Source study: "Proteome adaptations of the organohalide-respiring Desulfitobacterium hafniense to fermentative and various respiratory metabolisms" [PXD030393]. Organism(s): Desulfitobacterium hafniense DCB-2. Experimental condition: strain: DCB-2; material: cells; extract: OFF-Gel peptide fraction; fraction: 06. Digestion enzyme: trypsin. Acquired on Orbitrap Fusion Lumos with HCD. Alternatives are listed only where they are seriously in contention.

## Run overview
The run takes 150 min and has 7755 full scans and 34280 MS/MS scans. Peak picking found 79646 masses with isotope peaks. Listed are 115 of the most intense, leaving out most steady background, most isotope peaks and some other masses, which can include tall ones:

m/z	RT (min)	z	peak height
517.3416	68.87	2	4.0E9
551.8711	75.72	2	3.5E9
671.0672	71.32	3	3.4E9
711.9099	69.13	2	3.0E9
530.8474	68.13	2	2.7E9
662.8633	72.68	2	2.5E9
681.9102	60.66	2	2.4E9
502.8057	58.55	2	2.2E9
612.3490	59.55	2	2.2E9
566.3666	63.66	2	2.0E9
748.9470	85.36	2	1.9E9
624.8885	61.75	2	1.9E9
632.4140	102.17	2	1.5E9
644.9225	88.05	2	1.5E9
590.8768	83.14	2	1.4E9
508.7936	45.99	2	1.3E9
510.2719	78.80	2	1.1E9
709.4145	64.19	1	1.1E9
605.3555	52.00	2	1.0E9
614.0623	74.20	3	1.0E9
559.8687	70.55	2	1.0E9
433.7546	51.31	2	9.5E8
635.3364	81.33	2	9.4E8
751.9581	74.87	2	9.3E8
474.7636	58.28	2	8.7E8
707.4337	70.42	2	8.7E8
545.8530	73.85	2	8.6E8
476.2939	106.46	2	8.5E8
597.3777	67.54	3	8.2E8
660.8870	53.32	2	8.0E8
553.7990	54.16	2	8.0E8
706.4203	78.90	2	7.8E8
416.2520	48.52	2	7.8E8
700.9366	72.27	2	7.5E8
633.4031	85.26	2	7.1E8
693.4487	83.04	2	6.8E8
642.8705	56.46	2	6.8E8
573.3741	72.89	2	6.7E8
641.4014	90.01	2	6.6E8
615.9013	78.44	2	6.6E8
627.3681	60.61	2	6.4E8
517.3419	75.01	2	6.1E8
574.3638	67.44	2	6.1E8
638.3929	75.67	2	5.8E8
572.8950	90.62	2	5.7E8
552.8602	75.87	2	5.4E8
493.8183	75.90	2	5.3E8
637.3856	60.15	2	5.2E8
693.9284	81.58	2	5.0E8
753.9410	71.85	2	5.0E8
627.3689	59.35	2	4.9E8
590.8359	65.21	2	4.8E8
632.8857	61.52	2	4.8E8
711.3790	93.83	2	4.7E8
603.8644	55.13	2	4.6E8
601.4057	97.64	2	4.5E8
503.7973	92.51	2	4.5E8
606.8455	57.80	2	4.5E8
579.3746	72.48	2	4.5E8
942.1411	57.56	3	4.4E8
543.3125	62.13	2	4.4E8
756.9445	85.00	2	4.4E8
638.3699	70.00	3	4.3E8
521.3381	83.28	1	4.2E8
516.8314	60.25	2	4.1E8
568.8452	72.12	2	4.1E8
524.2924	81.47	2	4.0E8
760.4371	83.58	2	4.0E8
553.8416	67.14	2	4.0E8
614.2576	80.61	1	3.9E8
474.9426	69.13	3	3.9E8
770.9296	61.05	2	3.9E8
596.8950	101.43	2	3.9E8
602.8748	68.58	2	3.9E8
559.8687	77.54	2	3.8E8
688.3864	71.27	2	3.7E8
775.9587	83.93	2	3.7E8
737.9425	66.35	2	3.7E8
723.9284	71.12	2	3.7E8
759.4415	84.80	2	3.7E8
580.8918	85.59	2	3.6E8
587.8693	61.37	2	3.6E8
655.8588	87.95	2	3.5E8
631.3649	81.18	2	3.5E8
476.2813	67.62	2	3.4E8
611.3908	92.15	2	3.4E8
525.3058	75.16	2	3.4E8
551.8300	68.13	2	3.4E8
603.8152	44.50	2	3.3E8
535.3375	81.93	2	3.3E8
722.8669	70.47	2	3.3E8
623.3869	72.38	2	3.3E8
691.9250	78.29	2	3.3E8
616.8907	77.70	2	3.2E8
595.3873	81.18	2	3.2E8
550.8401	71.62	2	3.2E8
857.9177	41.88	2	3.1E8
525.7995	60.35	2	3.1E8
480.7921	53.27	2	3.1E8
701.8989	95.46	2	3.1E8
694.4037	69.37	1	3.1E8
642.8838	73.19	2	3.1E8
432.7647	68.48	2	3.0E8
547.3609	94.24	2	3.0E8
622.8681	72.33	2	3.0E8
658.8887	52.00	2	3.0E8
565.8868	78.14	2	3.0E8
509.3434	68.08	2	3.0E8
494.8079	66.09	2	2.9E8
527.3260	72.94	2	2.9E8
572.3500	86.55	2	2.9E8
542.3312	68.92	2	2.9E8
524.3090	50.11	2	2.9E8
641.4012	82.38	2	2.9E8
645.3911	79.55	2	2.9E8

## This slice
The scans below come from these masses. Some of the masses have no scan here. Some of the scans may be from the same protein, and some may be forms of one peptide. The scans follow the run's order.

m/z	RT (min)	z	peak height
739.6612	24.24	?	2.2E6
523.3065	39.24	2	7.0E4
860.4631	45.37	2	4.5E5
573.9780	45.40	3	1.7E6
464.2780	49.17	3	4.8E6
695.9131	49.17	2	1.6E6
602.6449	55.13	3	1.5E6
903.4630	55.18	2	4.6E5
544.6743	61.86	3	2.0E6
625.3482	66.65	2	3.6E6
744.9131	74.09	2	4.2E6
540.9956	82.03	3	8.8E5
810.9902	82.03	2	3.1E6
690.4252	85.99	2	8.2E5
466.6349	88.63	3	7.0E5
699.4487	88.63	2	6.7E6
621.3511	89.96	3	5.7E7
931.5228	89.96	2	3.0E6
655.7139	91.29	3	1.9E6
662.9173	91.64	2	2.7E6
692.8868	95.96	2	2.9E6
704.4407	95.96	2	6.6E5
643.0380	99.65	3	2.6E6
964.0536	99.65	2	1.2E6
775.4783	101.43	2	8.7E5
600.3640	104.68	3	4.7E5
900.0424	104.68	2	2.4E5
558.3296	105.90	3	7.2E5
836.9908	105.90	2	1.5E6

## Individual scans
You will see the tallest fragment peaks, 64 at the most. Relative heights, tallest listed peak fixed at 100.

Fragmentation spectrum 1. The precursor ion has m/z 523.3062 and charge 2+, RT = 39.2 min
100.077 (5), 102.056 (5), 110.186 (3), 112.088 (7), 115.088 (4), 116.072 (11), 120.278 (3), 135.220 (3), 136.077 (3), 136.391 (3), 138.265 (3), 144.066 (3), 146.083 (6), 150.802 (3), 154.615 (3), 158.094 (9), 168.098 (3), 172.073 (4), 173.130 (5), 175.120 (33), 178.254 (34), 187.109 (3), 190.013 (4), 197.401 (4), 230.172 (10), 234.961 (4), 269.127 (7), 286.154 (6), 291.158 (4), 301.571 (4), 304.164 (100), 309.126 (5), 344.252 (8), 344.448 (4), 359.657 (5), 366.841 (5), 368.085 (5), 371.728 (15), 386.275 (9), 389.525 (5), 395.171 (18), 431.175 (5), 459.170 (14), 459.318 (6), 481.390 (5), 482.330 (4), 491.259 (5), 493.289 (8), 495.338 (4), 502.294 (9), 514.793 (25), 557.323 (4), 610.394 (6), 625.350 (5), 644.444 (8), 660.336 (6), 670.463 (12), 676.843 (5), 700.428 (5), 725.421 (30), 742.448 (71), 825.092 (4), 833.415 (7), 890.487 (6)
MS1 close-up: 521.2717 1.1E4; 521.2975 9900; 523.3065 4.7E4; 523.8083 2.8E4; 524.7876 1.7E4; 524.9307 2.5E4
Potential peptides: unknown

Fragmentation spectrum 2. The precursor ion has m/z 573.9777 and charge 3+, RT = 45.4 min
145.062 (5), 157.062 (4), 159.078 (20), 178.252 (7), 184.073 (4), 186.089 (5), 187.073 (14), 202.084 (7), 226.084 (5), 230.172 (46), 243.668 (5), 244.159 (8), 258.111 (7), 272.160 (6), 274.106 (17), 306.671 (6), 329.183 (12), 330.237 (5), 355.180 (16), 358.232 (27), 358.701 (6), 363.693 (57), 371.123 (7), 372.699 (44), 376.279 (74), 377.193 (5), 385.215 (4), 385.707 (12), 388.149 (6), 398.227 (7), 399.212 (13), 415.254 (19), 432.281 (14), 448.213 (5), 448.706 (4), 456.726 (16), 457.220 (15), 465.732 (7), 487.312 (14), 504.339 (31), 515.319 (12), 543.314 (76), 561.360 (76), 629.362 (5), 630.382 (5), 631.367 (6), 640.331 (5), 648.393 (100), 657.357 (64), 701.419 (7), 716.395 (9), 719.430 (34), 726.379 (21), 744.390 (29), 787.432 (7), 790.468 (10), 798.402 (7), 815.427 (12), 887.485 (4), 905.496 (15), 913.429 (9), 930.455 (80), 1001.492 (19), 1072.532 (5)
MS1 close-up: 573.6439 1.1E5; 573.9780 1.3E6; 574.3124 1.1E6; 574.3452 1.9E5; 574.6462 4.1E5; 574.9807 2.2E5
Potential peptides:
#1 (tmt)-QGQNSADAASGQK(tmt) 0.99
Protein: Cysteine--tRNA ligase (cysS, B8G1U2)
Matched peaks:
- y4, 648.393
- b7, 930.455
- b3, 543.314
- y3, 561.360
- y1, 376.279
- b4, 657.357
- tag ion, 230.172
- y5, 719.430
- y2, 504.339
- b5, 744.390
- b1, 358.232
- b5-H2O, 726.379
- internal SA, 159.078
- b2, 415.254
- b8, 1001.492
- internal SAD, 274.106
- y7, 905.496
- y2-NH3, 487.312
- internal AD, 187.073
- b6, 815.427
- a3, 515.319
- y6, 790.468
- b7-NH3, 913.429
- a5, 716.395
- y2-NH3²⁺, 244.159
- y5-H2O, 701.419
- b6-NH3, 798.402
- internal NS, 202.084
- internal ADA, 258.111
- b2-NH3, 398.227
- a6, 787.432
- internal NSAD, 388.149
- y4-NH3, 631.367
- a4, 629.362
- y4-H2O, 630.382
- b9, 1072.532
- internal SG, 145.062
- internal GQ, 186.089
- a1, 330.237
- b4-NH3, 640.331
- internal NS-H2O, 184.073
- y7-H2O, 887.485

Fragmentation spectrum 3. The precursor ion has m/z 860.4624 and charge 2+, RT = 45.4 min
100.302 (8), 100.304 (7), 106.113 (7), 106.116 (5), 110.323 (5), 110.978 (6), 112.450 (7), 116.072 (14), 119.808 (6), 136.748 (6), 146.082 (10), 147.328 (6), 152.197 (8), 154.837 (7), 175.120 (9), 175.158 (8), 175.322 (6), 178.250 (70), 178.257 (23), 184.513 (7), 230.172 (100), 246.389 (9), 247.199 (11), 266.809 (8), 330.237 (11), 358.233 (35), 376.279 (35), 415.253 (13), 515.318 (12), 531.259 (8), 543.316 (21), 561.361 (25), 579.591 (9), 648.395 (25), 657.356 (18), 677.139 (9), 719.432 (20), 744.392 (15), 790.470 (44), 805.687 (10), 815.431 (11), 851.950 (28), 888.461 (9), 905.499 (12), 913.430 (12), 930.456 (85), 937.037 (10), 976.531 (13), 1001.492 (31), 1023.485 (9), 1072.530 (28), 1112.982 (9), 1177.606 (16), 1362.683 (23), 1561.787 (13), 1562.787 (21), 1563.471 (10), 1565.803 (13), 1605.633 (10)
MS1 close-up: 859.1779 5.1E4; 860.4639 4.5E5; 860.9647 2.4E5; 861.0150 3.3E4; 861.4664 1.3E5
The same neutral mass as scan 2, in a different charge state and at about the same time. The peaks in common include scan 2's b8, b9, y1, y3, y4, y5, y6 and y7.
Potential peptides:
#1 (tmt)-QGQNSADAASGQK(tmt) 0.99
Protein: Cysteine--tRNA ligase (cysS, B8G1U2)
Matched peaks:
- tag ion, 230.172
- b7, 930.456
- y6, 790.470
- b1, 358.233
- y1, 376.279
- b8, 1001.492
- parent-NH3²⁺, 851.950
- b9, 1072.530
- y3, 561.361
- y4, 648.395
- y12, 1362.683
- b3, 543.316
- y5, 719.432
- b4, 657.356
- y10, 1177.606
- b5, 744.392
- b2, 415.253
- y8, 976.531
- y7, 905.499
- b7-NH3, 913.430
- a3, 515.318
- a1, 330.237
- b6, 815.431
- y7-NH3, 888.461

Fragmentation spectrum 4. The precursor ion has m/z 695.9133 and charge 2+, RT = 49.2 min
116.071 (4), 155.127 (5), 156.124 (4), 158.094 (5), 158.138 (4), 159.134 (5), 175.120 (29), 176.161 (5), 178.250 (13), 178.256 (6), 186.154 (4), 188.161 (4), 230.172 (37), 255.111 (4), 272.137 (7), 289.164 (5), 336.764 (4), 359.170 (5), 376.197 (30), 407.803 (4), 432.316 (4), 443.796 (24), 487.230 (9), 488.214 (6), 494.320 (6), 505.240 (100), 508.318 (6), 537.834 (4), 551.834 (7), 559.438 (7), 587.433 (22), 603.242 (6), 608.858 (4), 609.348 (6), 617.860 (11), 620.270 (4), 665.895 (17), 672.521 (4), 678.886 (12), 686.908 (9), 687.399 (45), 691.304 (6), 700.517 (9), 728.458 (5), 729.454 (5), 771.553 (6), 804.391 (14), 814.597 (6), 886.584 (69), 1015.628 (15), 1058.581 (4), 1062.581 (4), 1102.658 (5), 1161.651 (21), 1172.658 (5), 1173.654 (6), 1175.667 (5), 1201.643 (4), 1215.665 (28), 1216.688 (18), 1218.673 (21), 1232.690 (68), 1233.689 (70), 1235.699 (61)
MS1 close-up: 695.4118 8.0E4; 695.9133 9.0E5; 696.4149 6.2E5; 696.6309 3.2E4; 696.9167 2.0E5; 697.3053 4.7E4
Potential peptides:
#1 (tmt)-K(tmt)LADESNR 0.99
Protein: Methyl-accepting chemotaxis sensory transducer (Dhaf_4636, B8FXN6)
Matched peaks:
- y4, 505.240
- b4, 886.584
- parent-NH3²⁺, 687.399
- tag ion, 230.172
- y3, 376.197
- y1, 175.120
- b4²⁺, 443.796
- b1, 587.433
- b5, 1015.628
- y7, 804.391
- parent-H2O²⁺, 686.908
- y4-H2O, 487.230
- b2, 700.517
- a1, 559.438
- y2-NH3, 272.137
- b6²⁺, 551.834
- y4-NH3, 488.214
- b5²⁺, 508.318
- y5-NH3, 603.242
- y6, 691.304
- b3, 771.553
- y2, 289.164
- y1-NH3, 158.094
- y3-NH3, 359.170
- b6, 1102.658
- y5, 620.270
- b7²⁺, 608.858
- a2, 672.521

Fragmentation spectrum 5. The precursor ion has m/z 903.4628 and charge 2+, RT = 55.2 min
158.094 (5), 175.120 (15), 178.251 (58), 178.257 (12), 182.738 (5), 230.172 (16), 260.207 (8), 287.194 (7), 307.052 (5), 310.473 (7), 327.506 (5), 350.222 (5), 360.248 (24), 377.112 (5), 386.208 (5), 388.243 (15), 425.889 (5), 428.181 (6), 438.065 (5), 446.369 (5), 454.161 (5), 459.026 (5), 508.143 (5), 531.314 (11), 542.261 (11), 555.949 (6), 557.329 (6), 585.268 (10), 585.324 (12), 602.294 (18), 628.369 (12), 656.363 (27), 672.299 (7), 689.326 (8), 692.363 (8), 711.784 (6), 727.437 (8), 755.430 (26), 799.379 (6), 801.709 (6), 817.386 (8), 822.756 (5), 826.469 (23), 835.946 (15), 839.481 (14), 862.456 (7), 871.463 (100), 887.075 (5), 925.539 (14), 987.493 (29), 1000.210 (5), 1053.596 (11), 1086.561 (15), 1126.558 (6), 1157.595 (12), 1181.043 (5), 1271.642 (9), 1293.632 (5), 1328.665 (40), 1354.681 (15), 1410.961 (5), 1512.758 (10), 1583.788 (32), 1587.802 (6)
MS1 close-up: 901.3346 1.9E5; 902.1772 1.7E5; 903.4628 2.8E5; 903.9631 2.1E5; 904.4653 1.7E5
Potential peptides:
#1 (tmt)-GTM(ox)NAVAVQSPGSGER 0.99
Protein: 60 kDa chaperonin (Dhaf_0719, B8FVZ7)
Matched peaks:
- parent-CH4SO²⁺, 871.463
- y10, 987.493
- b5-CH4SO, 656.363
- b6-CH4SO, 755.430
- a2, 360.248
- b7-CH4SO, 826.469
- y6, 602.294
- tag ion, 230.172
- y14-CH4SO, 1354.681
- y11, 1086.561
- y1, 175.120
- b2, 388.243
- b8-CH4SO, 925.539
- b4-CH4SO, 585.324
- y12, 1157.595
- b9-CH4SO, 1053.596
- y6-NH3, 585.268
- y13, 1271.642
- y7, 689.326
- y8, 817.386
- y7-NH3, 672.299
- b1, 287.194
- internal PGSGE, 428.181
- y8-H2O, 799.379
- internal AVQS, 386.208
- y1-NH3, 158.094

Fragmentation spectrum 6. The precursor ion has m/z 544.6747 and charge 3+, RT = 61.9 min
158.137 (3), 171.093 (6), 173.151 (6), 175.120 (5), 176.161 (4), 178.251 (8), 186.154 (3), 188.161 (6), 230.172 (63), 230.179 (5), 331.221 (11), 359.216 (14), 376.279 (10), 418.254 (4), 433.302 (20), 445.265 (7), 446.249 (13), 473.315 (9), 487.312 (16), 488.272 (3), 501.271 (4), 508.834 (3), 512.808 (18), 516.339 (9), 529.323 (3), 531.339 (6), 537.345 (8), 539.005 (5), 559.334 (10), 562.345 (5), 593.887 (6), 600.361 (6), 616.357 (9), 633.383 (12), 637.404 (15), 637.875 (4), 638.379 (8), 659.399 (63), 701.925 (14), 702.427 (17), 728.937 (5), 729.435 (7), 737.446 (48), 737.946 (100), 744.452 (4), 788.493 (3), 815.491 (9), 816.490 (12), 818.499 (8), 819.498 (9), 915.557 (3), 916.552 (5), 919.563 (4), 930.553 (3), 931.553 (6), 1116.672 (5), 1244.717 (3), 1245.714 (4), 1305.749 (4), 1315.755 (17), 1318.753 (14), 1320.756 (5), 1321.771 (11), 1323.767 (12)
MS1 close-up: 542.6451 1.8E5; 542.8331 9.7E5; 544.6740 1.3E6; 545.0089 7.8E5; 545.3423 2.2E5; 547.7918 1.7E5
Potential peptides:
#1 (tmt)-ESLGK(tmt)PEGK(tmt) 0.99
Protein: Uncharacterized protein (Dhaf_2898, B8FYJ8)
Matched peaks:
- y4, 659.399
- tag ion, 230.172
- y2, 433.302
- b5²⁺, 487.312
- y8²⁺, 637.404
- b1, 359.216
- b2, 446.249
- a1, 331.221
- b3, 559.334
- y1, 376.279
- b4, 616.357
- y6²⁺, 537.345
- b7²⁺, 600.361
- a3, 531.339
- y7²⁺, 593.887
- y3, 562.345
- a2, 418.254
- y5²⁺, 508.834

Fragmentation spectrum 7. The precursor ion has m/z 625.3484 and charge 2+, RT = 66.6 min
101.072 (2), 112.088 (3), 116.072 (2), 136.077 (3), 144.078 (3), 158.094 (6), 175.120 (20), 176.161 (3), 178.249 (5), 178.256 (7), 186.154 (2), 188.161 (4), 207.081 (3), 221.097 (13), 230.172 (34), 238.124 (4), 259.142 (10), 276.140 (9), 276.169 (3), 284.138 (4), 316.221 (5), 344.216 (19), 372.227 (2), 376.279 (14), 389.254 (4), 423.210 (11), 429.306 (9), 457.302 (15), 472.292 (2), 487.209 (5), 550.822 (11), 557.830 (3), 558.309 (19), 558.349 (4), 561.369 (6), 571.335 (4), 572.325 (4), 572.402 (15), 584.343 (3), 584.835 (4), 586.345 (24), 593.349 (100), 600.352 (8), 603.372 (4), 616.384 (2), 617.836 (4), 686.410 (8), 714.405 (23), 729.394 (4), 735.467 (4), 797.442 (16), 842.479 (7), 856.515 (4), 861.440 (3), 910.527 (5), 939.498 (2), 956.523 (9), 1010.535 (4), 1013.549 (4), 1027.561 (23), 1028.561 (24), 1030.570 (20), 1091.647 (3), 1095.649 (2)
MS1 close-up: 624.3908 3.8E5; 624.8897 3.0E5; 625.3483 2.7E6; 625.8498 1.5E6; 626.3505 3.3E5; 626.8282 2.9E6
Potential peptides:
#1 (tmt)-NIEQM(ox)LTR 0.99
Protein: Methyl-accepting chemotaxis sensory transducer (Dhaf_4636, B8FXN6)
Matched peaks:
- parent-CH4SO²⁺, 593.349
- tag ion, 230.172
- b3, 586.345
- b4, 714.405
- y1, 175.120
- b1, 344.216
- b5-CH4SO, 797.442
- b2, 457.302
- y2-NH3, 259.142
- a2, 429.306
- b6-H2O, 956.523
- a4, 686.410
- y5-CH4SO, 600.352
- y7-CH4SO, 842.479
- y1-NH3, 158.094
- a1, 316.221
- b6-CH4SO, 910.527
- y6-CH4SO, 729.394
- a3, 558.349
- y3, 389.254
- b5, 861.440
- imm(R-NH3), 112.088
- y2, 276.169
- imm(Q), 101.072
- y3-NH3, 372.227
- y4-CH4SO, 472.292

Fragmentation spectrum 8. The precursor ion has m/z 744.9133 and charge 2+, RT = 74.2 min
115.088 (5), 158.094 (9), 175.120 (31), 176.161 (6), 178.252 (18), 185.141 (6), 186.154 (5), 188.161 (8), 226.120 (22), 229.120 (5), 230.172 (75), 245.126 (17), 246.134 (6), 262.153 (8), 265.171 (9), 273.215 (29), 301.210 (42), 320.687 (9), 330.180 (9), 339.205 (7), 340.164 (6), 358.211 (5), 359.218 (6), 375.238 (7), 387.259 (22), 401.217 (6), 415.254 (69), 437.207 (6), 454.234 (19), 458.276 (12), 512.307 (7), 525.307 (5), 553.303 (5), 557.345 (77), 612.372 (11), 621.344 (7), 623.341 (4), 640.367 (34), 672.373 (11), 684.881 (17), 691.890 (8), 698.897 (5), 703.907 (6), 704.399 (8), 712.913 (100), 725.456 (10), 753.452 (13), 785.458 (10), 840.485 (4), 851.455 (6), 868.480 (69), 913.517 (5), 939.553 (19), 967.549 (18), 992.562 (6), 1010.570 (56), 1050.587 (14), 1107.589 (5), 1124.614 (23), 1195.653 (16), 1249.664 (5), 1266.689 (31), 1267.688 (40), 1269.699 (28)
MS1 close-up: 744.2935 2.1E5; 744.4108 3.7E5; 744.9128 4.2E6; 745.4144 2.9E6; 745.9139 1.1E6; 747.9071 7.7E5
Potential peptides:
#1 (tmt)-ANPQIDVM(ox)ISR 0.99
Protein: Methyl-accepting chemotaxis sensory transducer (Dhaf_4636, B8FXN6)
Matched peaks:
- parent-CH4SO²⁺, 712.913
- y5-CH4SO, 557.345
- tag ion, 230.172
- b6, 868.480
- b2, 415.254
- y9-CH4SO, 1010.570
- b1, 301.210
- b4, 640.367
- y1, 175.120
- a1, 273.215
- y10-CH4SO, 1124.614
- a2, 387.259
- a7, 939.553
- internal PQID, 454.234
- b7, 967.549
- y2-NH3, 245.126
- b8-CH4SO, 1050.587
- b5, 753.452
- y4-CH4SO, 458.276
- a4, 612.372
- y6-CH4SO, 672.373
- a5, 725.456
- y7-CH4SO, 785.458
- y1-NH3, 158.094
- y2, 262.153
- y5, 621.344
- y3, 375.238
- internal PQI, 339.205
- b3, 512.307
- b6-NH3, 851.455
- internal NPQ, 340.164
- internal PQIDV, 553.303
- y3-NH3, 358.211
- y8-CH4SO, 913.517
- b4-NH3, 623.341
- a6, 840.485

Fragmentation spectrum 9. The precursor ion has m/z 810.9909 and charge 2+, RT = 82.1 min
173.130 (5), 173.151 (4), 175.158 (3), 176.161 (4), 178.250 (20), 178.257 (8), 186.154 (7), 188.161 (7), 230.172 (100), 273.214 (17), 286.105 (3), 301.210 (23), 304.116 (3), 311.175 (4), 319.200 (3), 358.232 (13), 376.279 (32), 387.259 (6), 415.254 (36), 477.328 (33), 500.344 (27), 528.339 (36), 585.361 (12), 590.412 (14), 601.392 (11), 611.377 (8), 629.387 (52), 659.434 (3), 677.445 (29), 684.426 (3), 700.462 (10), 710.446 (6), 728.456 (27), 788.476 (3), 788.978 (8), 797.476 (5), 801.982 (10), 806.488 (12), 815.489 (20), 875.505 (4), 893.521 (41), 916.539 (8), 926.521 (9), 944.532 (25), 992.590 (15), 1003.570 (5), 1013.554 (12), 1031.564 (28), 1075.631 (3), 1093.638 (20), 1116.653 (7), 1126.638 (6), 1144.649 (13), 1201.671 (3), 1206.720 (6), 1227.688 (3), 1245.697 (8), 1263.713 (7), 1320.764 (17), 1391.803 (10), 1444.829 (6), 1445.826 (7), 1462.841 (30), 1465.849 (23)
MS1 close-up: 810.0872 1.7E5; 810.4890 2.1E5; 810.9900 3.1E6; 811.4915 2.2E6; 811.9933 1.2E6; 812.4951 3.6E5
Potential peptides:
#1 (tmt)-AGGLTVSESLTK(tmt) 0.99
Protein: Monogalactosyldiacylglycerol synthase (Dhaf_4379, B8FVI2)
Matched peaks:
- tag ion, 230.172
- b5, 629.387
- y6, 893.521
- b3, 415.254
- b4, 528.339
- y2, 477.328
- y1, 376.279
- y4, 677.445
- b9, 1031.564
- b6, 728.456
- a4, 500.344
- b8, 944.532
- b1, 301.210
- b7, 815.489
- y8, 1093.638
- a1, 273.214
- y11, 1320.764
- y7, 992.590
- y3, 590.412
- b10, 1144.649
- b2, 358.232
- b9-H2O, 1013.554
- y5, 806.488
- a5, 601.392
- a6, 700.462
- parent-H2O²⁺, 801.982
- b8-H2O, 926.521
- b11, 1245.697
- a8, 916.539
- b5-H2O, 611.377
- a10, 1116.653
- b6-H2O, 710.446
- a3, 387.259
- b10-H2O, 1126.638
- y9, 1206.720
- b7-H2O, 797.476
- a9, 1003.570
- y6-H2O, 875.505
- internal SES, 304.116
- b11-H2O, 1227.688
- y4-H2O, 659.434
- y8-H2O, 1075.631
- y5-H2O, 788.476
- internal SES-H2O, 286.105

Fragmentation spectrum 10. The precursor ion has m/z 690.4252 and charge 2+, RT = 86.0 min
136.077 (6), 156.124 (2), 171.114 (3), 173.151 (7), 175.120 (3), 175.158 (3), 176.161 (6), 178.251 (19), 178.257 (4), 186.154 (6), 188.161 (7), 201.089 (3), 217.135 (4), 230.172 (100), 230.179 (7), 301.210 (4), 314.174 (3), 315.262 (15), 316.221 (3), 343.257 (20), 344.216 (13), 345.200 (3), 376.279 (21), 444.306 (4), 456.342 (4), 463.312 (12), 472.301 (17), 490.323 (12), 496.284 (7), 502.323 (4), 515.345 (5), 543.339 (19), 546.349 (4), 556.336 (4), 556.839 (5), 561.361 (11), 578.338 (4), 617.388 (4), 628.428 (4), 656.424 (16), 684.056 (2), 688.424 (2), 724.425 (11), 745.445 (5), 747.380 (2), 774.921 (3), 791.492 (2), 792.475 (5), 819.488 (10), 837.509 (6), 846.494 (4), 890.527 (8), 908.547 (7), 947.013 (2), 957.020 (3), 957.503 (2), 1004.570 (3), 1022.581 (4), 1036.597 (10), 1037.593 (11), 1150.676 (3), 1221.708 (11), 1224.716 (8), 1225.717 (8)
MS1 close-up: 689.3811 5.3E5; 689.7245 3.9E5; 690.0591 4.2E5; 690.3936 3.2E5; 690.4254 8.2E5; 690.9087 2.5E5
Potential peptides:
#1 (tmt)-IEALYANK(tmt) 0.99
Protein: Replicative DNA helicase (Dhaf_4929, B8G0I7)
Matched peaks:
- tag ion, 230.172
- y1, 376.279
- b1, 343.257
- b3, 543.339
- b2, 472.301
- b4, 656.424
- a1, 315.262
- y2, 490.323
- y3, 561.361
- y4, 724.425
- y7, 1037.593
- b5, 819.488
- b6, 890.527
- y6, 908.547
- y5, 837.509
- imm(Y), 136.077
- a3, 515.345
- a4, 628.428
- a2, 444.306
- b7, 1004.570
- internal EAL, 314.174
- a5, 791.492

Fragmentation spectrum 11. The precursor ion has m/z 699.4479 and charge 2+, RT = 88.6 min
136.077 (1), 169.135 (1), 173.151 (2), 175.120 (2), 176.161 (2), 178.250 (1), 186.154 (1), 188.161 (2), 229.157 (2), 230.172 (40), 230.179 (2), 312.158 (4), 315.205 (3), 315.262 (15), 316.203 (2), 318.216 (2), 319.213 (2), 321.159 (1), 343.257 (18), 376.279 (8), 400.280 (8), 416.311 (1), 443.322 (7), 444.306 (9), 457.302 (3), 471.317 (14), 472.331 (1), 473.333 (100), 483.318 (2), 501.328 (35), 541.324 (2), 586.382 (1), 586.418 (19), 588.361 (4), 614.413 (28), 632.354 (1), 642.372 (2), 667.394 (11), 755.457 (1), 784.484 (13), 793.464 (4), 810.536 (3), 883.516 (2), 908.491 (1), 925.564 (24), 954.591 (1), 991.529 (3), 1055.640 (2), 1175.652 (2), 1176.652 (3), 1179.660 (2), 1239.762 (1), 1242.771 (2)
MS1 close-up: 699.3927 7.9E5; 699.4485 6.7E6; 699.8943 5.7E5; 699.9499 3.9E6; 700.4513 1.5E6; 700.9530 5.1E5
Potential peptides:
#1 (tmt)-ITGIPVDPK(tmt) 0.99
Protein: Monogalactosyldiacylglycerol synthase (Dhaf_4379, B8FVI2)
Matched peaks:
- y2, 473.333
- tag ion, 230.172
- b3, 501.328
- b4, 614.413
- b7, 925.564
- a4, 586.418
- b1, 343.257
- a1, 315.262
- y5, 784.484
- b2, 444.306
- y1, 376.279
- internal PVD, 312.158
- y3, 588.361
- b6, 810.536
- y8, 1055.640
- b3-H2O, 483.318
- y7, 954.591
- a2, 416.311

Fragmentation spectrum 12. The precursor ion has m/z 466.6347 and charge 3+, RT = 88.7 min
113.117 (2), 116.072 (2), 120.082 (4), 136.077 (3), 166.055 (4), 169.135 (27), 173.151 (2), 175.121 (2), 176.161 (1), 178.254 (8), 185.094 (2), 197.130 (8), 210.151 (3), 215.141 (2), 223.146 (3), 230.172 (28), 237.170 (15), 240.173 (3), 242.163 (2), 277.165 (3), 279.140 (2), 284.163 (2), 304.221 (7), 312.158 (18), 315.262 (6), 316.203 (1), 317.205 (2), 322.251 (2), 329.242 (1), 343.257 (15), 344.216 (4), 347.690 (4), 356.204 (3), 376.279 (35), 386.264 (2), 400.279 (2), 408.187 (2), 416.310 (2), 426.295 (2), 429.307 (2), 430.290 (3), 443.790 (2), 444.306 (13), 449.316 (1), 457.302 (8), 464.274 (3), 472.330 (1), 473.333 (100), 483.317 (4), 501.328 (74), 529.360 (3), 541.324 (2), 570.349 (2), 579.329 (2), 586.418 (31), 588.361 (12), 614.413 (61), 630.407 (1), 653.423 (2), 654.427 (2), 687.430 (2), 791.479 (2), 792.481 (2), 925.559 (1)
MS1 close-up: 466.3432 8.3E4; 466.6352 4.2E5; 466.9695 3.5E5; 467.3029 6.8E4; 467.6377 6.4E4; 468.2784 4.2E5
Same neutral mass as scan 11, at another charge and at about the same time. Shared peaks include scan 11's b1, b2, b3, b4, b7, y1, y2 and y3.
Potential peptides:
#1 (tmt)-ITGIPVDPK(tmt) 0.99
Protein: Monogalactosyldiacylglycerol synthase (Dhaf_4379, B8FVI2)
Matched peaks:
- y2, 473.333
- b3, 501.328
- b4, 614.413
- y1, 376.279
- a4, 586.418
- tag ion, 230.172
- internal PV-CO, 169.135
- internal PVD, 312.158
- y2²⁺, 237.170
- b1, 343.257
- b2, 444.306
- y3, 588.361
- internal PV, 197.130
- a1, 315.262
- b3-H2O, 483.317
- y4²⁺, 344.216
- y4, 687.430
- y3-H2O, 570.349
- a2, 416.310
- b2-H2O, 426.295
- b7, 925.559

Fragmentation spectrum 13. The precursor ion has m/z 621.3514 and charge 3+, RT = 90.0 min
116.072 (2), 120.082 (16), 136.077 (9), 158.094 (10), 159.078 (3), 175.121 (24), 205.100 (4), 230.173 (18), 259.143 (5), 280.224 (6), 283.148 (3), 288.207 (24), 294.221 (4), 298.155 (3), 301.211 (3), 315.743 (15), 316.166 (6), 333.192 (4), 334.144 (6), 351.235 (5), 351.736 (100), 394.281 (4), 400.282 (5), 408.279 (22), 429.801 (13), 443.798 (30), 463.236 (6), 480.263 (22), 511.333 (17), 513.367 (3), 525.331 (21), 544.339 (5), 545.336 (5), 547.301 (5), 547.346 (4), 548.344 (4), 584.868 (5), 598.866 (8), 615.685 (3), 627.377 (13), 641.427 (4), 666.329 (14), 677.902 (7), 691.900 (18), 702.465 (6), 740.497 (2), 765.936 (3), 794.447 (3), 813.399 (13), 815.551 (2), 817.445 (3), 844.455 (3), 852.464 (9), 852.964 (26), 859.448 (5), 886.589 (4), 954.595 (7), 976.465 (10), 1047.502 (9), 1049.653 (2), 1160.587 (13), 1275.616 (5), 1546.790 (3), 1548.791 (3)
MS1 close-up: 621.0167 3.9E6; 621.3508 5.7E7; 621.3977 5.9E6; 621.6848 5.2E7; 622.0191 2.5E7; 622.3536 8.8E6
Potential peptides:
#1 (tmt)-K(tmt)DLAYFGEFGTR 0.99
Protein: Redox-sensing transcriptional repressor Rex (rex, B8FVF9)
Matched peaks:
- b2²⁺, 351.736
- b4²⁺, 443.798
- y1, 175.121
- y4, 480.263
- b3²⁺, 408.279
- b5²⁺, 525.331
- tag ion, 230.173
- b8²⁺, 691.900
- imm(F), 120.082
- y6, 666.329
- y10, 1160.587
- y7, 813.399
- b7²⁺, 627.377
- y8, 976.465
- y1-NH3, 158.094
- imm(Y), 136.077
- y9, 1047.502
- b6²⁺, 598.866
- y4-NH3, 463.236
- y3-NH3, 316.166
- b2, 702.465
- internal FGE, 334.144
- y2-NH3, 259.143
- y11, 1275.616
- internal FG, 205.100
- b4, 886.589
- y3, 333.192
- b1²⁺, 294.221
- internal GT, 159.078
- b3, 815.551
- b5, 1049.653

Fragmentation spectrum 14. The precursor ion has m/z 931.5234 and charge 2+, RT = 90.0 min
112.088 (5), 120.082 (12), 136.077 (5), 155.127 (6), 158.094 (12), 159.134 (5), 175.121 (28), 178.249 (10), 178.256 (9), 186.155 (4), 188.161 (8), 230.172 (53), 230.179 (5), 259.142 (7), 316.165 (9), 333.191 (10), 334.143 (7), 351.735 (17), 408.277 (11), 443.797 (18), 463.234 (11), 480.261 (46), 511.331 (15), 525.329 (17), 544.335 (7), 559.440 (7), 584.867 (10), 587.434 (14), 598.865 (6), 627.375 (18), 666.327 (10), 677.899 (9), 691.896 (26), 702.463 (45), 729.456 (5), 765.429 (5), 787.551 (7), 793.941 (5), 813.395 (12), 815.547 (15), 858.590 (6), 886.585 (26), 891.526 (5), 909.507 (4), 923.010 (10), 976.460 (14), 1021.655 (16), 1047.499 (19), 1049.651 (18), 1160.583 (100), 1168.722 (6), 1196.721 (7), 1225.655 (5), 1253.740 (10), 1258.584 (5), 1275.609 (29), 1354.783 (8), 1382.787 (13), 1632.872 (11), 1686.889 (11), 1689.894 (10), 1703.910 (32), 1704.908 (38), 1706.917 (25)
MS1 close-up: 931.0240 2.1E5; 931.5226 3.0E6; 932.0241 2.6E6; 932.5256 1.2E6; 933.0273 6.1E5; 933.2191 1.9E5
The same neutral mass as scan 13, in a different charge state and at about the same time. The peaks in common include that scan's y3, y4, y6, y7, y8, y9, y10 and y11.
Potential peptides:
#1 (tmt)-K(tmt)DLAYFGEFGTR 0.99
Protein: Redox-sensing transcriptional repressor Rex (rex, B8FVF9)
Matched peaks:
- y10, 1160.583
- tag ion, 230.172
- y4, 480.261
- b2, 702.463
- y11, 1275.609
- y1, 175.121
- b8²⁺, 691.896
- b4, 886.585
- y9, 1047.499
- b5, 1049.651
- b7²⁺, 627.375
- a5, 1021.655
- b3, 815.547
- b1, 587.434
- y8, 976.460
- b8, 1382.787
- imm(F), 120.082
- y1-NH3, 158.094
- y7, 813.395
- y4-NH3, 463.234
- y6, 666.327
- parent-NH3²⁺, 923.010
- b7, 1253.740
- y3, 333.191
- y3-NH3, 316.165
- a8, 1354.783
- b6, 1196.721
- internal FGE, 334.143
- y2-NH3, 259.142
- a3, 787.551
- a1, 559.440
- b6²⁺, 598.865
- a4, 858.590
- a6, 1168.722
- imm(Y), 136.077
- b9²⁺, 765.429
- b10²⁺, 793.941
- imm(R-NH3), 112.088
- y11-NH3, 1258.584

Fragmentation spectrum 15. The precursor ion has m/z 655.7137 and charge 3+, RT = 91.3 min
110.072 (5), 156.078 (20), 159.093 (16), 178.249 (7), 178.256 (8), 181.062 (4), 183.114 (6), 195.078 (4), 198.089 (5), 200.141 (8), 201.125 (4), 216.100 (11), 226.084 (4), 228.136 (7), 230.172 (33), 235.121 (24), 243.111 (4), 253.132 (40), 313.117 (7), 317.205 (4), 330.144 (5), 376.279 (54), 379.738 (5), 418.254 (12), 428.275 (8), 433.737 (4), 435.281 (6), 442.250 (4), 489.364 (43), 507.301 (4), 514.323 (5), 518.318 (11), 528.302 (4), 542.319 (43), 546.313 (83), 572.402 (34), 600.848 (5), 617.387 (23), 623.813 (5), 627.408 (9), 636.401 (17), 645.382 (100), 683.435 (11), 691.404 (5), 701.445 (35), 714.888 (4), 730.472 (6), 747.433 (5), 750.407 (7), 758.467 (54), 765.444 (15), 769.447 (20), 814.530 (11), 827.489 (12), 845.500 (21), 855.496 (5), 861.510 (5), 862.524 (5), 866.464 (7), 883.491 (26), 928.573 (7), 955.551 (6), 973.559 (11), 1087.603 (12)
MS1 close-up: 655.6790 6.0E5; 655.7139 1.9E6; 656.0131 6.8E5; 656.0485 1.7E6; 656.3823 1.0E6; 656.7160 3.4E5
Potential peptides:
#1 (tmt)-STQVLSQNLEM(ox)LK(tmt) 0.99
Protein: Methyl-accepting chemotaxis sensory transducer (Dhaf_4636, B8FXN6)
Matched peaks:
- b4, 645.382
- b3, 546.313
- y1, 376.279
- b5, 758.467
- y2, 489.364
- y4-CH4SO, 701.445
- y3-CH4SO, 572.402
- tag ion, 230.172
- a4, 617.387
- b6, 845.500
- y3, 636.401
- y4, 765.444
- b2, 418.254
- b6-H2O, 827.489
- b8, 1087.603
- y5-CH4SO, 814.530
- b7, 973.559
- internal SQ, 216.100
- a3, 518.318
- internal QV-CO, 200.141
- y6-CH4SO, 928.573
- internal QV, 228.136
- b7-H2O, 955.551
- a5, 730.472
- internal LS-H2O, 183.114
- internal SQN, 330.144
- y5-NH3, 861.510
- y4-H2O, 747.433
- internal SQ-H2O, 198.089
- b3-H2O, 528.302
- b1, 317.205
- internal QN, 243.111
- internal LS, 201.125

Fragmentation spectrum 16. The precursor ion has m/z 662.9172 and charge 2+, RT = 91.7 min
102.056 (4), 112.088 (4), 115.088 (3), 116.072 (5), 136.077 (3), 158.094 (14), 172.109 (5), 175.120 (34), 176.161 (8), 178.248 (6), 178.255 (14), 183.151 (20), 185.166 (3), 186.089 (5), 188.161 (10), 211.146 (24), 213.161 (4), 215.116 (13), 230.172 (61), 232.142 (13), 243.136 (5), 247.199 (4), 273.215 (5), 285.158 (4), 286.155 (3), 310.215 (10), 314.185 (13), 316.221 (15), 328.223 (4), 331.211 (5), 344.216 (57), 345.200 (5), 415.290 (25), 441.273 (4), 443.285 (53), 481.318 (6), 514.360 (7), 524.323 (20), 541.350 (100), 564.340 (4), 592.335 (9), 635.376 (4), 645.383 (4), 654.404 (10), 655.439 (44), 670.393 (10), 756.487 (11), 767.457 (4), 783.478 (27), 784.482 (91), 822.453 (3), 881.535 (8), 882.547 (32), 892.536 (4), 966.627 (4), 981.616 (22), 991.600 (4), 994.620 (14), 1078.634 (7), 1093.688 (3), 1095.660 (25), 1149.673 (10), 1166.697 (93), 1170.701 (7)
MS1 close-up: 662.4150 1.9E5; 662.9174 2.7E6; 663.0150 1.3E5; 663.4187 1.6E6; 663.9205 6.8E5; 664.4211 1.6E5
Potential peptides:
#1 (tmt)-NVVLEPLVGR 0.99
Protein: 60 kDa chaperonin (Dhaf_0719, B8FVZ7)
Matched peaks:
- y5, 541.350
- b5, 784.482
- tag ion, 230.172
- b1, 344.216
- b2, 443.285
- b4, 655.439
- y1, 175.120
- y8, 882.547
- y7, 783.478
- a2, 415.290
- internal PL, 211.146
- y9, 981.616
- internal PL-CO, 183.151
- y5-NH3, 524.323
- a1, 316.221
- y1-NH3, 158.094
- b7, 994.620
- y2, 232.142
- y3-NH3, 314.185
- y2-NH3, 215.116
- a5, 756.487
- internal PLV, 310.215
- y6, 670.393
- parent-NH3²⁺, 654.404
- b6, 881.535
- a3, 514.360
- y3, 331.211
- internal LE, 243.136
- imm(E), 102.056
- a7, 966.627
- internal VVLE, 441.273
- imm(R-NH3), 112.088
- internal VL, 213.161
- b5-NH3, 767.457
- internal VL-CO, 185.166
- b8, 1093.688

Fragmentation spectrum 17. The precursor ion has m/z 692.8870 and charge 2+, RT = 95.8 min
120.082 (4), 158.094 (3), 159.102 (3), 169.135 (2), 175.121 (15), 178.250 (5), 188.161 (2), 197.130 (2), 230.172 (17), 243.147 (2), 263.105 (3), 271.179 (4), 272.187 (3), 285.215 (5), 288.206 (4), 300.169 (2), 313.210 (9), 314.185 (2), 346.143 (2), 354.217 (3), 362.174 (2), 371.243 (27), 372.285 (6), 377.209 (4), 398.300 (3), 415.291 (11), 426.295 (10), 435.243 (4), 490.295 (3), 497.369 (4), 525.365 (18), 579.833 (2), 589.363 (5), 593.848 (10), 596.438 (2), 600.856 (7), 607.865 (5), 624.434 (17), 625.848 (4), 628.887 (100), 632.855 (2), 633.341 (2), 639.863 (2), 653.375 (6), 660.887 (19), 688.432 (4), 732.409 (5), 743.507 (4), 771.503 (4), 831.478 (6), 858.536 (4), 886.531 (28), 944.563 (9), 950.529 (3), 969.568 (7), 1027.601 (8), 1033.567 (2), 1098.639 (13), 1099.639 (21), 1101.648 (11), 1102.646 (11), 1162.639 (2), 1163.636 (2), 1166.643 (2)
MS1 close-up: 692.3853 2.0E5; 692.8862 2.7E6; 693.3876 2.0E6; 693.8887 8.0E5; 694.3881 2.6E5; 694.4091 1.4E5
Potential peptides:
#1 (tmt)-M(ox)LVVFDM(ox)IR 0.90
Protein: Cysteine--tRNA ligase (cysS, B8G1U2)
Matched peaks:
- b6-CH4SO, 886.531
- y3-CH4SO, 371.243
- parent-CH4SO²⁺, 660.887
- b3-CH4SO, 525.365
- b4-CH4SO, 624.434
- tag ion, 230.172
- y1, 175.121
- b2-CH4SO, 426.295
- y8-CH4SO, 944.563
- y7-CH4SO, 831.478
- y6-CH4SO, 732.409
- b3, 589.363
- y3, 435.243
- y2, 288.206
- b5-CH4SO, 771.503
- b1, 377.209
- imm(F), 120.082
- b4, 688.432
- y2-NH3, 271.179
- b6, 950.529
- y1-NH3, 158.094
- b2, 490.295
- y5-CH4SO, 633.341
- b7-CH4SO, 1033.567

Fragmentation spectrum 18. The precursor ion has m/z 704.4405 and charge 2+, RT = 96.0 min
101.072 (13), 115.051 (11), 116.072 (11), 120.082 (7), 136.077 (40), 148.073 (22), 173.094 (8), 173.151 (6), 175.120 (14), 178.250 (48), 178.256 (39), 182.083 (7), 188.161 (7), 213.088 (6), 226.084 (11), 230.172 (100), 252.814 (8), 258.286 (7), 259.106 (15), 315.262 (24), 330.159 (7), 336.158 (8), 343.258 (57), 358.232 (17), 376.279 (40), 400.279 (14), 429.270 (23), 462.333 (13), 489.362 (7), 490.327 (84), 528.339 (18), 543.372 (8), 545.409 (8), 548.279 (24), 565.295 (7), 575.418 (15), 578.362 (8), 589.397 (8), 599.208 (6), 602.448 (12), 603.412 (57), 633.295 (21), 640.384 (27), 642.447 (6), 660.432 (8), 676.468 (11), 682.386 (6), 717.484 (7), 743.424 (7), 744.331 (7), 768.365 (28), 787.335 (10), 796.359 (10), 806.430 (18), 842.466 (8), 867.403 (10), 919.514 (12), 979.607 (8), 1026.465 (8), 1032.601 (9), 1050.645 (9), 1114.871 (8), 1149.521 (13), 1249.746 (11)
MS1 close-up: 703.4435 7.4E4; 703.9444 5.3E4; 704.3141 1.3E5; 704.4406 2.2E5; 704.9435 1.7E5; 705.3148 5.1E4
Potential peptides:
#1 (tmt)-QAVYDLLK(tmt) 0.99
Protein: UPF0122 protein Dhaf_3762 (Dhaf_3762, B8FRL8)
Matched peaks:
- tag ion, 230.172
- y1, 376.279
- imm(Y), 136.077
- b2, 429.270
- b5, 806.430
- b3, 528.339
- b1, 358.232
- imm(Q), 101.072
- y3, 602.448
- b6, 919.514
- b7, 1032.601
- y7, 1050.645
- y6, 979.607
- y2, 489.362
- y4, 717.484

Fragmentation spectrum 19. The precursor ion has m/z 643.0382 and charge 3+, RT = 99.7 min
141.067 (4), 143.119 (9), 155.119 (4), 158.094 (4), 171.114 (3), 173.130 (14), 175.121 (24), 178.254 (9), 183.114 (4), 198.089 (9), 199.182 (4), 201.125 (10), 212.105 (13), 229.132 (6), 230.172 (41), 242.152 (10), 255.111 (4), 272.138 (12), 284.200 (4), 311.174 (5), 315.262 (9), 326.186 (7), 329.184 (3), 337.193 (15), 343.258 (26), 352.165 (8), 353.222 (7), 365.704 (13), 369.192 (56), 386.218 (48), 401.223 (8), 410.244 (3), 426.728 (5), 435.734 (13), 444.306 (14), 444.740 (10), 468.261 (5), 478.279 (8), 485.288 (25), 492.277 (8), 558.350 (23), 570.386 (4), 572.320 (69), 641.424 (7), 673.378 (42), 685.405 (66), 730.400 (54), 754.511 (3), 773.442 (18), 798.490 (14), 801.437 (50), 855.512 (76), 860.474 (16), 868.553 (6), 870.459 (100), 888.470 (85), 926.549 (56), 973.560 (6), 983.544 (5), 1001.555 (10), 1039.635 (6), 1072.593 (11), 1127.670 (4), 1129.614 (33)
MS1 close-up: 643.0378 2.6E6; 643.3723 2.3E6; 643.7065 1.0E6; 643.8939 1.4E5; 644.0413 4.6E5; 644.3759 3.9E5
Potential peptides:
#1 (tmt)-ITNDGASIAGIISVPNR 0.99
Protein: 60 kDa chaperonin (Dhaf_0719, B8FVZ7)
Matched peaks:
- b7-H2O, 870.459
- b7, 888.470
- y8, 855.512
- y5, 572.320
- y6, 685.405
- y9, 926.549
- y3-NH3, 369.192
- b5, 730.400
- b6, 801.437
- y3, 386.218
- b4, 673.378
- tag ion, 230.172
- b10, 1129.614
- b1, 343.258
- y4, 485.288
- y1, 175.121
- b3, 558.350
- a6, 773.442
- a7, 860.474
- y7, 798.490
- b2, 444.306
- internal SI-CO, 173.130
- internal PN, 212.105
- y2-NH3, 272.138
- b9, 1072.593
- b8, 1001.555
- internal SI, 201.125
- internal IAG, 242.152
- a1, 315.262
- internal GI-CO, 143.119
- a8, 973.560
- y10, 1039.635
- internal VPN, 311.174
- y4-NH3, 468.261
- b8-H2O, 983.544
- y1-NH3, 158.094
- internal SI-H2O, 183.114
- internal GII, 284.200
- internal GI, 171.114
- internal GASI, 329.184

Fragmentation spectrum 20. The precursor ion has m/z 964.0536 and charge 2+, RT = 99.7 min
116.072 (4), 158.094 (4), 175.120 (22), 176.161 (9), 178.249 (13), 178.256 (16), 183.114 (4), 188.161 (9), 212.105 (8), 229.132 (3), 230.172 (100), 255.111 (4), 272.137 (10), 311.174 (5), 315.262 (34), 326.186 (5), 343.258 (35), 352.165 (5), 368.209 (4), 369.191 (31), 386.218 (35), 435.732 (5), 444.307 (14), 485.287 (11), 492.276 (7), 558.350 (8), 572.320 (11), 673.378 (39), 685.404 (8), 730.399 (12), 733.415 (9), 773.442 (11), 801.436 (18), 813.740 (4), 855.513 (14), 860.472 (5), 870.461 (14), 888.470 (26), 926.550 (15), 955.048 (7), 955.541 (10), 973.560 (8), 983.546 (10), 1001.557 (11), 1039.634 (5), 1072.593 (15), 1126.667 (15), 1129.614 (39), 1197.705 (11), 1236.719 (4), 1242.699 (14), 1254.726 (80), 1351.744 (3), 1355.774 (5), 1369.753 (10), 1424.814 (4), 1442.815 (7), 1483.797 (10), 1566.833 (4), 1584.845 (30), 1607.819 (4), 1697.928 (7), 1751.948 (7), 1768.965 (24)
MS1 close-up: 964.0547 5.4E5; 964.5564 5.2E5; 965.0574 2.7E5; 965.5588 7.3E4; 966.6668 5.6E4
Same neutral mass as scan 19, at another charge and at about the same time. Shared peaks include scan 19's y1, y3, y4, y5, y6, y8, y9 and y10.
Potential peptides:
#1 (tmt)-ITNDGASIAGIISVPNR 0.99
Protein: 60 kDa chaperonin (Dhaf_0719, B8FVZ7)
Matched peaks:
- tag ion, 230.172
- y13, 1254.726
- b4, 673.378
- b10, 1129.614
- y3, 386.218
- b1, 343.258
- a1, 315.262
- y3-NH3, 369.191
- y16, 1584.845
- b7, 888.470
- y1, 175.120
- b6, 801.436
- y9, 926.550
- y11, 1126.667
- b9, 1072.593
- y8, 855.513
- b2, 444.307
- b11, 1242.699
- b7-H2O, 870.461
- b5, 730.399
- b8, 1001.557
- a6, 773.442
- y5, 572.320
- y4, 485.287
- y12, 1197.705
- b8-H2O, 983.546
- parent-NH3²⁺, 955.541
- y14, 1369.753
- y2-NH3, 272.137
- y15, 1483.797
- a8, 973.560
- internal PN, 212.105
- b3, 558.350
- y6, 685.404
- parent-H2O²⁺, 955.048
- b13, 1442.815
- internal VPN, 311.174
- y10, 1039.634
- b12, 1355.774
- a7, 860.472
- y13-H2O, 1236.719
- b13-H2O, 1424.814
- y16-H2O, 1566.833
- y3-H2O, 368.209
- y1-NH3, 158.094
- y14-H2O, 1351.744

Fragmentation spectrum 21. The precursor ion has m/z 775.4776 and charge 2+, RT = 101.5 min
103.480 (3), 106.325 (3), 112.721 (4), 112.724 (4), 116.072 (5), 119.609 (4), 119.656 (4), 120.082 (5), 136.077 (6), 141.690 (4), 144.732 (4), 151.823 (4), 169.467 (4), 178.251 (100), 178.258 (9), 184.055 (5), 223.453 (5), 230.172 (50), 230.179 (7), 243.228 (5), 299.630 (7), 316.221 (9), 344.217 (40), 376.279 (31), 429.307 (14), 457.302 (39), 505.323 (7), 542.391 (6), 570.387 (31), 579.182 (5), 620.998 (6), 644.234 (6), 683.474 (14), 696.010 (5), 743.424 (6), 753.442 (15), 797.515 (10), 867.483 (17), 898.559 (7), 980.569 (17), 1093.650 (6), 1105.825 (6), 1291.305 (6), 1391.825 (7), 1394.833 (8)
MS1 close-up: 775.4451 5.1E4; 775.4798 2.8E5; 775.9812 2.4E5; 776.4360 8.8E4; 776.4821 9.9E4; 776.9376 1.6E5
Potential peptides:
#1 (tmt)-NILLNTFEK(tmt) 0.99
Protein: Replicative DNA helicase (Dhaf_4929, B8G0I7)
Matched peaks:
- tag ion, 230.172
- b1, 344.217
- b2, 457.302
- y1, 376.279
- b3, 570.387
- y5, 867.483
- y6, 980.569
- y4, 753.442
- b4, 683.474
- a2, 429.307
- b5, 797.515
- a1, 316.221
- y2, 505.323
- b6, 898.559
- a3, 542.391
- y7, 1093.650
- imm(F), 120.082

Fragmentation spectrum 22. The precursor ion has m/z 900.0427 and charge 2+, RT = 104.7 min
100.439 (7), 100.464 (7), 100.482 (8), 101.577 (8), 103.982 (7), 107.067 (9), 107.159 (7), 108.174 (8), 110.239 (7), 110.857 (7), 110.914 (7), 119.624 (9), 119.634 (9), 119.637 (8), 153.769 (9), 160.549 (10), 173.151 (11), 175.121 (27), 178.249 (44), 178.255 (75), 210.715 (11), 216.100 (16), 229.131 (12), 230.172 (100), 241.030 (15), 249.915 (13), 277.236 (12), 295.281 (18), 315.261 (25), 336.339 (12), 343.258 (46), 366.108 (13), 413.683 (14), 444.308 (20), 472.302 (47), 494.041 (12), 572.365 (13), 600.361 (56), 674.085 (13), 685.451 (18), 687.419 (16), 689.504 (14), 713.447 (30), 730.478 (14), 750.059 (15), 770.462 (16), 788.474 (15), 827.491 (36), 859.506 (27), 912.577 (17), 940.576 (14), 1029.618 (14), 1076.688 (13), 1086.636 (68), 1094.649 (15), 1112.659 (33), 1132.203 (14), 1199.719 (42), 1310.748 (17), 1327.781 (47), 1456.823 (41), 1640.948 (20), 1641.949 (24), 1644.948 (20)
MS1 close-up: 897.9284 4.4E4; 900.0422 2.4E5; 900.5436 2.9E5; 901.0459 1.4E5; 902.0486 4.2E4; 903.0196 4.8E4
Potential peptides:
#1 (tmt)-LEQIGGIATISQIAR 0.99
Protein: Replicative DNA helicase (Dhaf_4929, B8G0I7)
Matched peaks:
- tag ion, 230.172
- y11, 1086.636
- b3, 600.361
- b2, 472.302
- y13, 1327.781
- b1, 343.258
- y12, 1199.719
- y14, 1456.823
- b6, 827.491
- b9, 1112.659
- b4, 713.447
- y8, 859.506
- y1, 175.121
- a1, 315.261
- a2, 444.308
- a4, 685.451
- y13-NH3, 1310.748
- a7, 912.577
- b5, 770.462
- y6, 687.419
- internal SQ, 216.100
- y7, 788.474
- b9-H2O, 1094.649
- b7, 940.576
- y10, 1029.618
- a3, 572.365
- y2-NH3, 229.131

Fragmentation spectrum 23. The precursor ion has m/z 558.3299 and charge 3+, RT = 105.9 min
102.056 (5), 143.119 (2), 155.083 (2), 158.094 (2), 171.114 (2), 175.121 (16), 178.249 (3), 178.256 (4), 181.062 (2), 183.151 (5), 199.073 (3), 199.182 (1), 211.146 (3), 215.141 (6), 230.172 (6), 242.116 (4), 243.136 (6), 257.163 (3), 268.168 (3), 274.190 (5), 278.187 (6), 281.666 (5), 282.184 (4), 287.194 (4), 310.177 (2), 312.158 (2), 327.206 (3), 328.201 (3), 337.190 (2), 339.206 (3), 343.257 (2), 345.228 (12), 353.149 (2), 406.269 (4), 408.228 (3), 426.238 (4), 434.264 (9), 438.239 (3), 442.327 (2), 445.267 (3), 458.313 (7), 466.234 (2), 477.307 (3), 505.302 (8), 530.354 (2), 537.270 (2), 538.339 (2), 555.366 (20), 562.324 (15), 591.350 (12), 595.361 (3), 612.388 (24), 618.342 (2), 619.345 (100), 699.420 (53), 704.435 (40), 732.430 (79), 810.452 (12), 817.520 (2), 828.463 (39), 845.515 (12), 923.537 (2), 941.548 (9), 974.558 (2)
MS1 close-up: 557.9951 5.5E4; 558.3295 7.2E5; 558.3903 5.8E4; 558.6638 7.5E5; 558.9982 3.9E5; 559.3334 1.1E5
Potential peptides:
#1 (tmt)-GFAGGLLESGPLAVR 0.99
Protein: Methyl-accepting chemotaxis sensory transducer (Dhaf_4636, B8FXN6)
Matched peaks:
- b5, 619.345
- b6, 732.430
- y7, 699.420
- a6, 704.435
- y8, 828.463
- y6, 612.388
- y5, 555.366
- y1, 175.121
- b4, 562.324
- y8-H2O, 810.452
- a5, 591.350
- y3, 345.228
- b7, 845.515
- y9, 941.548
- b2, 434.264
- b3, 505.302
- y4, 458.313
- y5²⁺, 278.187
- tag ion, 230.172
- internal LE, 243.136
- internal LE-CO, 215.141
- imm(E), 102.056
- internal PL-CO, 183.151
- y2, 274.190
- a2, 406.269
- internal PLA, 282.184
- b1, 287.194
- internal SGP, 242.116
- y3-NH3, 328.201
- internal GPL, 268.168
- internal PL, 211.146
- internal GPLA, 339.206
- y6-NH3, 595.361
- a3, 477.307
- y2-NH3, 257.163
- y1-NH3, 158.094
- internal GP, 155.083
- b8, 974.558
- y9-H2O, 923.537
- a7, 817.520
- internal GL-CO, 143.119
- internal GL, 171.114
- y5-NH3, 538.339

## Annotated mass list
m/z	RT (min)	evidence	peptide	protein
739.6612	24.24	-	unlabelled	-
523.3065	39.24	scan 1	unlabelled	-
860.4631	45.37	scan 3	(tmt)-QGQNSADAASGQK(tmt)	cysS
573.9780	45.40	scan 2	(tmt)-QGQNSADAASGQK(tmt)	cysS
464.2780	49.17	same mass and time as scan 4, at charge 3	(tmt)-K(tmt)LADESNR	Methyl-accepting chemotaxis sensory transducer (B8FXN6)
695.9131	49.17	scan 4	(tmt)-K(tmt)LADESNR	Methyl-accepting chemotaxis sensory transducer (B8FXN6)
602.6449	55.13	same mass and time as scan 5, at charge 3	(tmt)-GTM(ox)NAVAVQSPGSGER	60 kDa chaperonin (B8FVZ7)
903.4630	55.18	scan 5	(tmt)-GTM(ox)NAVAVQSPGSGER	60 kDa chaperonin (B8FVZ7)
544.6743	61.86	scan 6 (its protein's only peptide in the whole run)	(tmt)-ESLGK(tmt)PEGK(tmt)	Uncharacterized protein (B8FYJ8) (rests on one peptide)
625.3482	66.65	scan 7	(tmt)-NIEQM(ox)LTR	Methyl-accepting chemotaxis sensory transducer (B8FXN6)
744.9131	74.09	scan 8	(tmt)-ANPQIDVM(ox)ISR	Methyl-accepting chemotaxis sensory transducer (B8FXN6)
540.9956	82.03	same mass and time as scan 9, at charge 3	(tmt)-AGGLTVSESLTK(tmt)	Monogalactosyldiacylglycerol synthase (B8FVI2)
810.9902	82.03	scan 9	(tmt)-AGGLTVSESLTK(tmt)	Monogalactosyldiacylglycerol synthase (B8FVI2)
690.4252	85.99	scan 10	(tmt)-IEALYANK(tmt)	Replicative DNA helicase (B8G0I7)
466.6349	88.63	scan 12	(tmt)-ITGIPVDPK(tmt)	Monogalactosyldiacylglycerol synthase (B8FVI2)
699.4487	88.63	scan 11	(tmt)-ITGIPVDPK(tmt)	Monogalactosyldiacylglycerol synthase (B8FVI2)
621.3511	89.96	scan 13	(tmt)-K(tmt)DLAYFGEFGTR	rex
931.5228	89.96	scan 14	(tmt)-K(tmt)DLAYFGEFGTR	rex
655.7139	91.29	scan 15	(tmt)-STQVLSQNLEM(ox)LK(tmt)	Methyl-accepting chemotaxis sensory transducer (B8FXN6)
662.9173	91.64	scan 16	(tmt)-NVVLEPLVGR	60 kDa chaperonin (B8FVZ7)
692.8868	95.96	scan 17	(tmt)-M(ox)LVVFDM(ox)IR	cysS
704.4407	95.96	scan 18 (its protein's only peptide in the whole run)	(tmt)-QAVYDLLK(tmt)	UPF0122 protein Dhaf_3762 (B8FRL8) (rests on one peptide)
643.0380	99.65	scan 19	(tmt)-ITNDGASIAGIISVPNR	60 kDa chaperonin (B8FVZ7)
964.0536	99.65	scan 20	(tmt)-ITNDGASIAGIISVPNR	60 kDa chaperonin (B8FVZ7)
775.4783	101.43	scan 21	(tmt)-NILLNTFEK(tmt)	Replicative DNA helicase (B8G0I7)
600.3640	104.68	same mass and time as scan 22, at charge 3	(tmt)-LEQIGGIATISQIAR	Replicative DNA helicase (B8G0I7)
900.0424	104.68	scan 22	(tmt)-LEQIGGIATISQIAR	Replicative DNA helicase (B8G0I7)
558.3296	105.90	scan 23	(tmt)-GFAGGLLESGPLAVR	Methyl-accepting chemotaxis sensory transducer (B8FXN6)
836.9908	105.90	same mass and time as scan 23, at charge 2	(tmt)-GFAGGLLESGPLAVR	Methyl-accepting chemotaxis sensory transducer (B8FXN6)

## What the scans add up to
- Scans 2, 3 and 17: 2 peptides of Cysteine--tRNA ligase (cysS, B8G1U2). These scans cover residues 44-52 and 334-346 of its 477 residues.
- Scans 4, 7, 8, 15 and 23: 5 peptides of Methyl-accepting chemotaxis sensory transducer (Dhaf_4636, B8FXN6). These scans cover residues 44-54, 157-171, 291-298, 302-309 and 334-346 of its 356 residues.
- Scans 5, 16, 19 and 20: 3 peptides of 60 kDa chaperonin (Dhaf_0719, B8FVZ7). These scans cover residues 36-45, 48-64 and 267-282 of its 523 residues.
- Scans 9, 11 and 12: 2 peptides of Monogalactosyldiacylglycerol synthase (Dhaf_4379, B8FVI2). These scans cover residues 177-185 and 283-294 of its 372 residues.
- Scans 10, 21 and 22: 3 peptides of Replicative DNA helicase (Dhaf_4929, B8G0I7). These scans cover residues 77-91 and 161-177 of its 444 residues.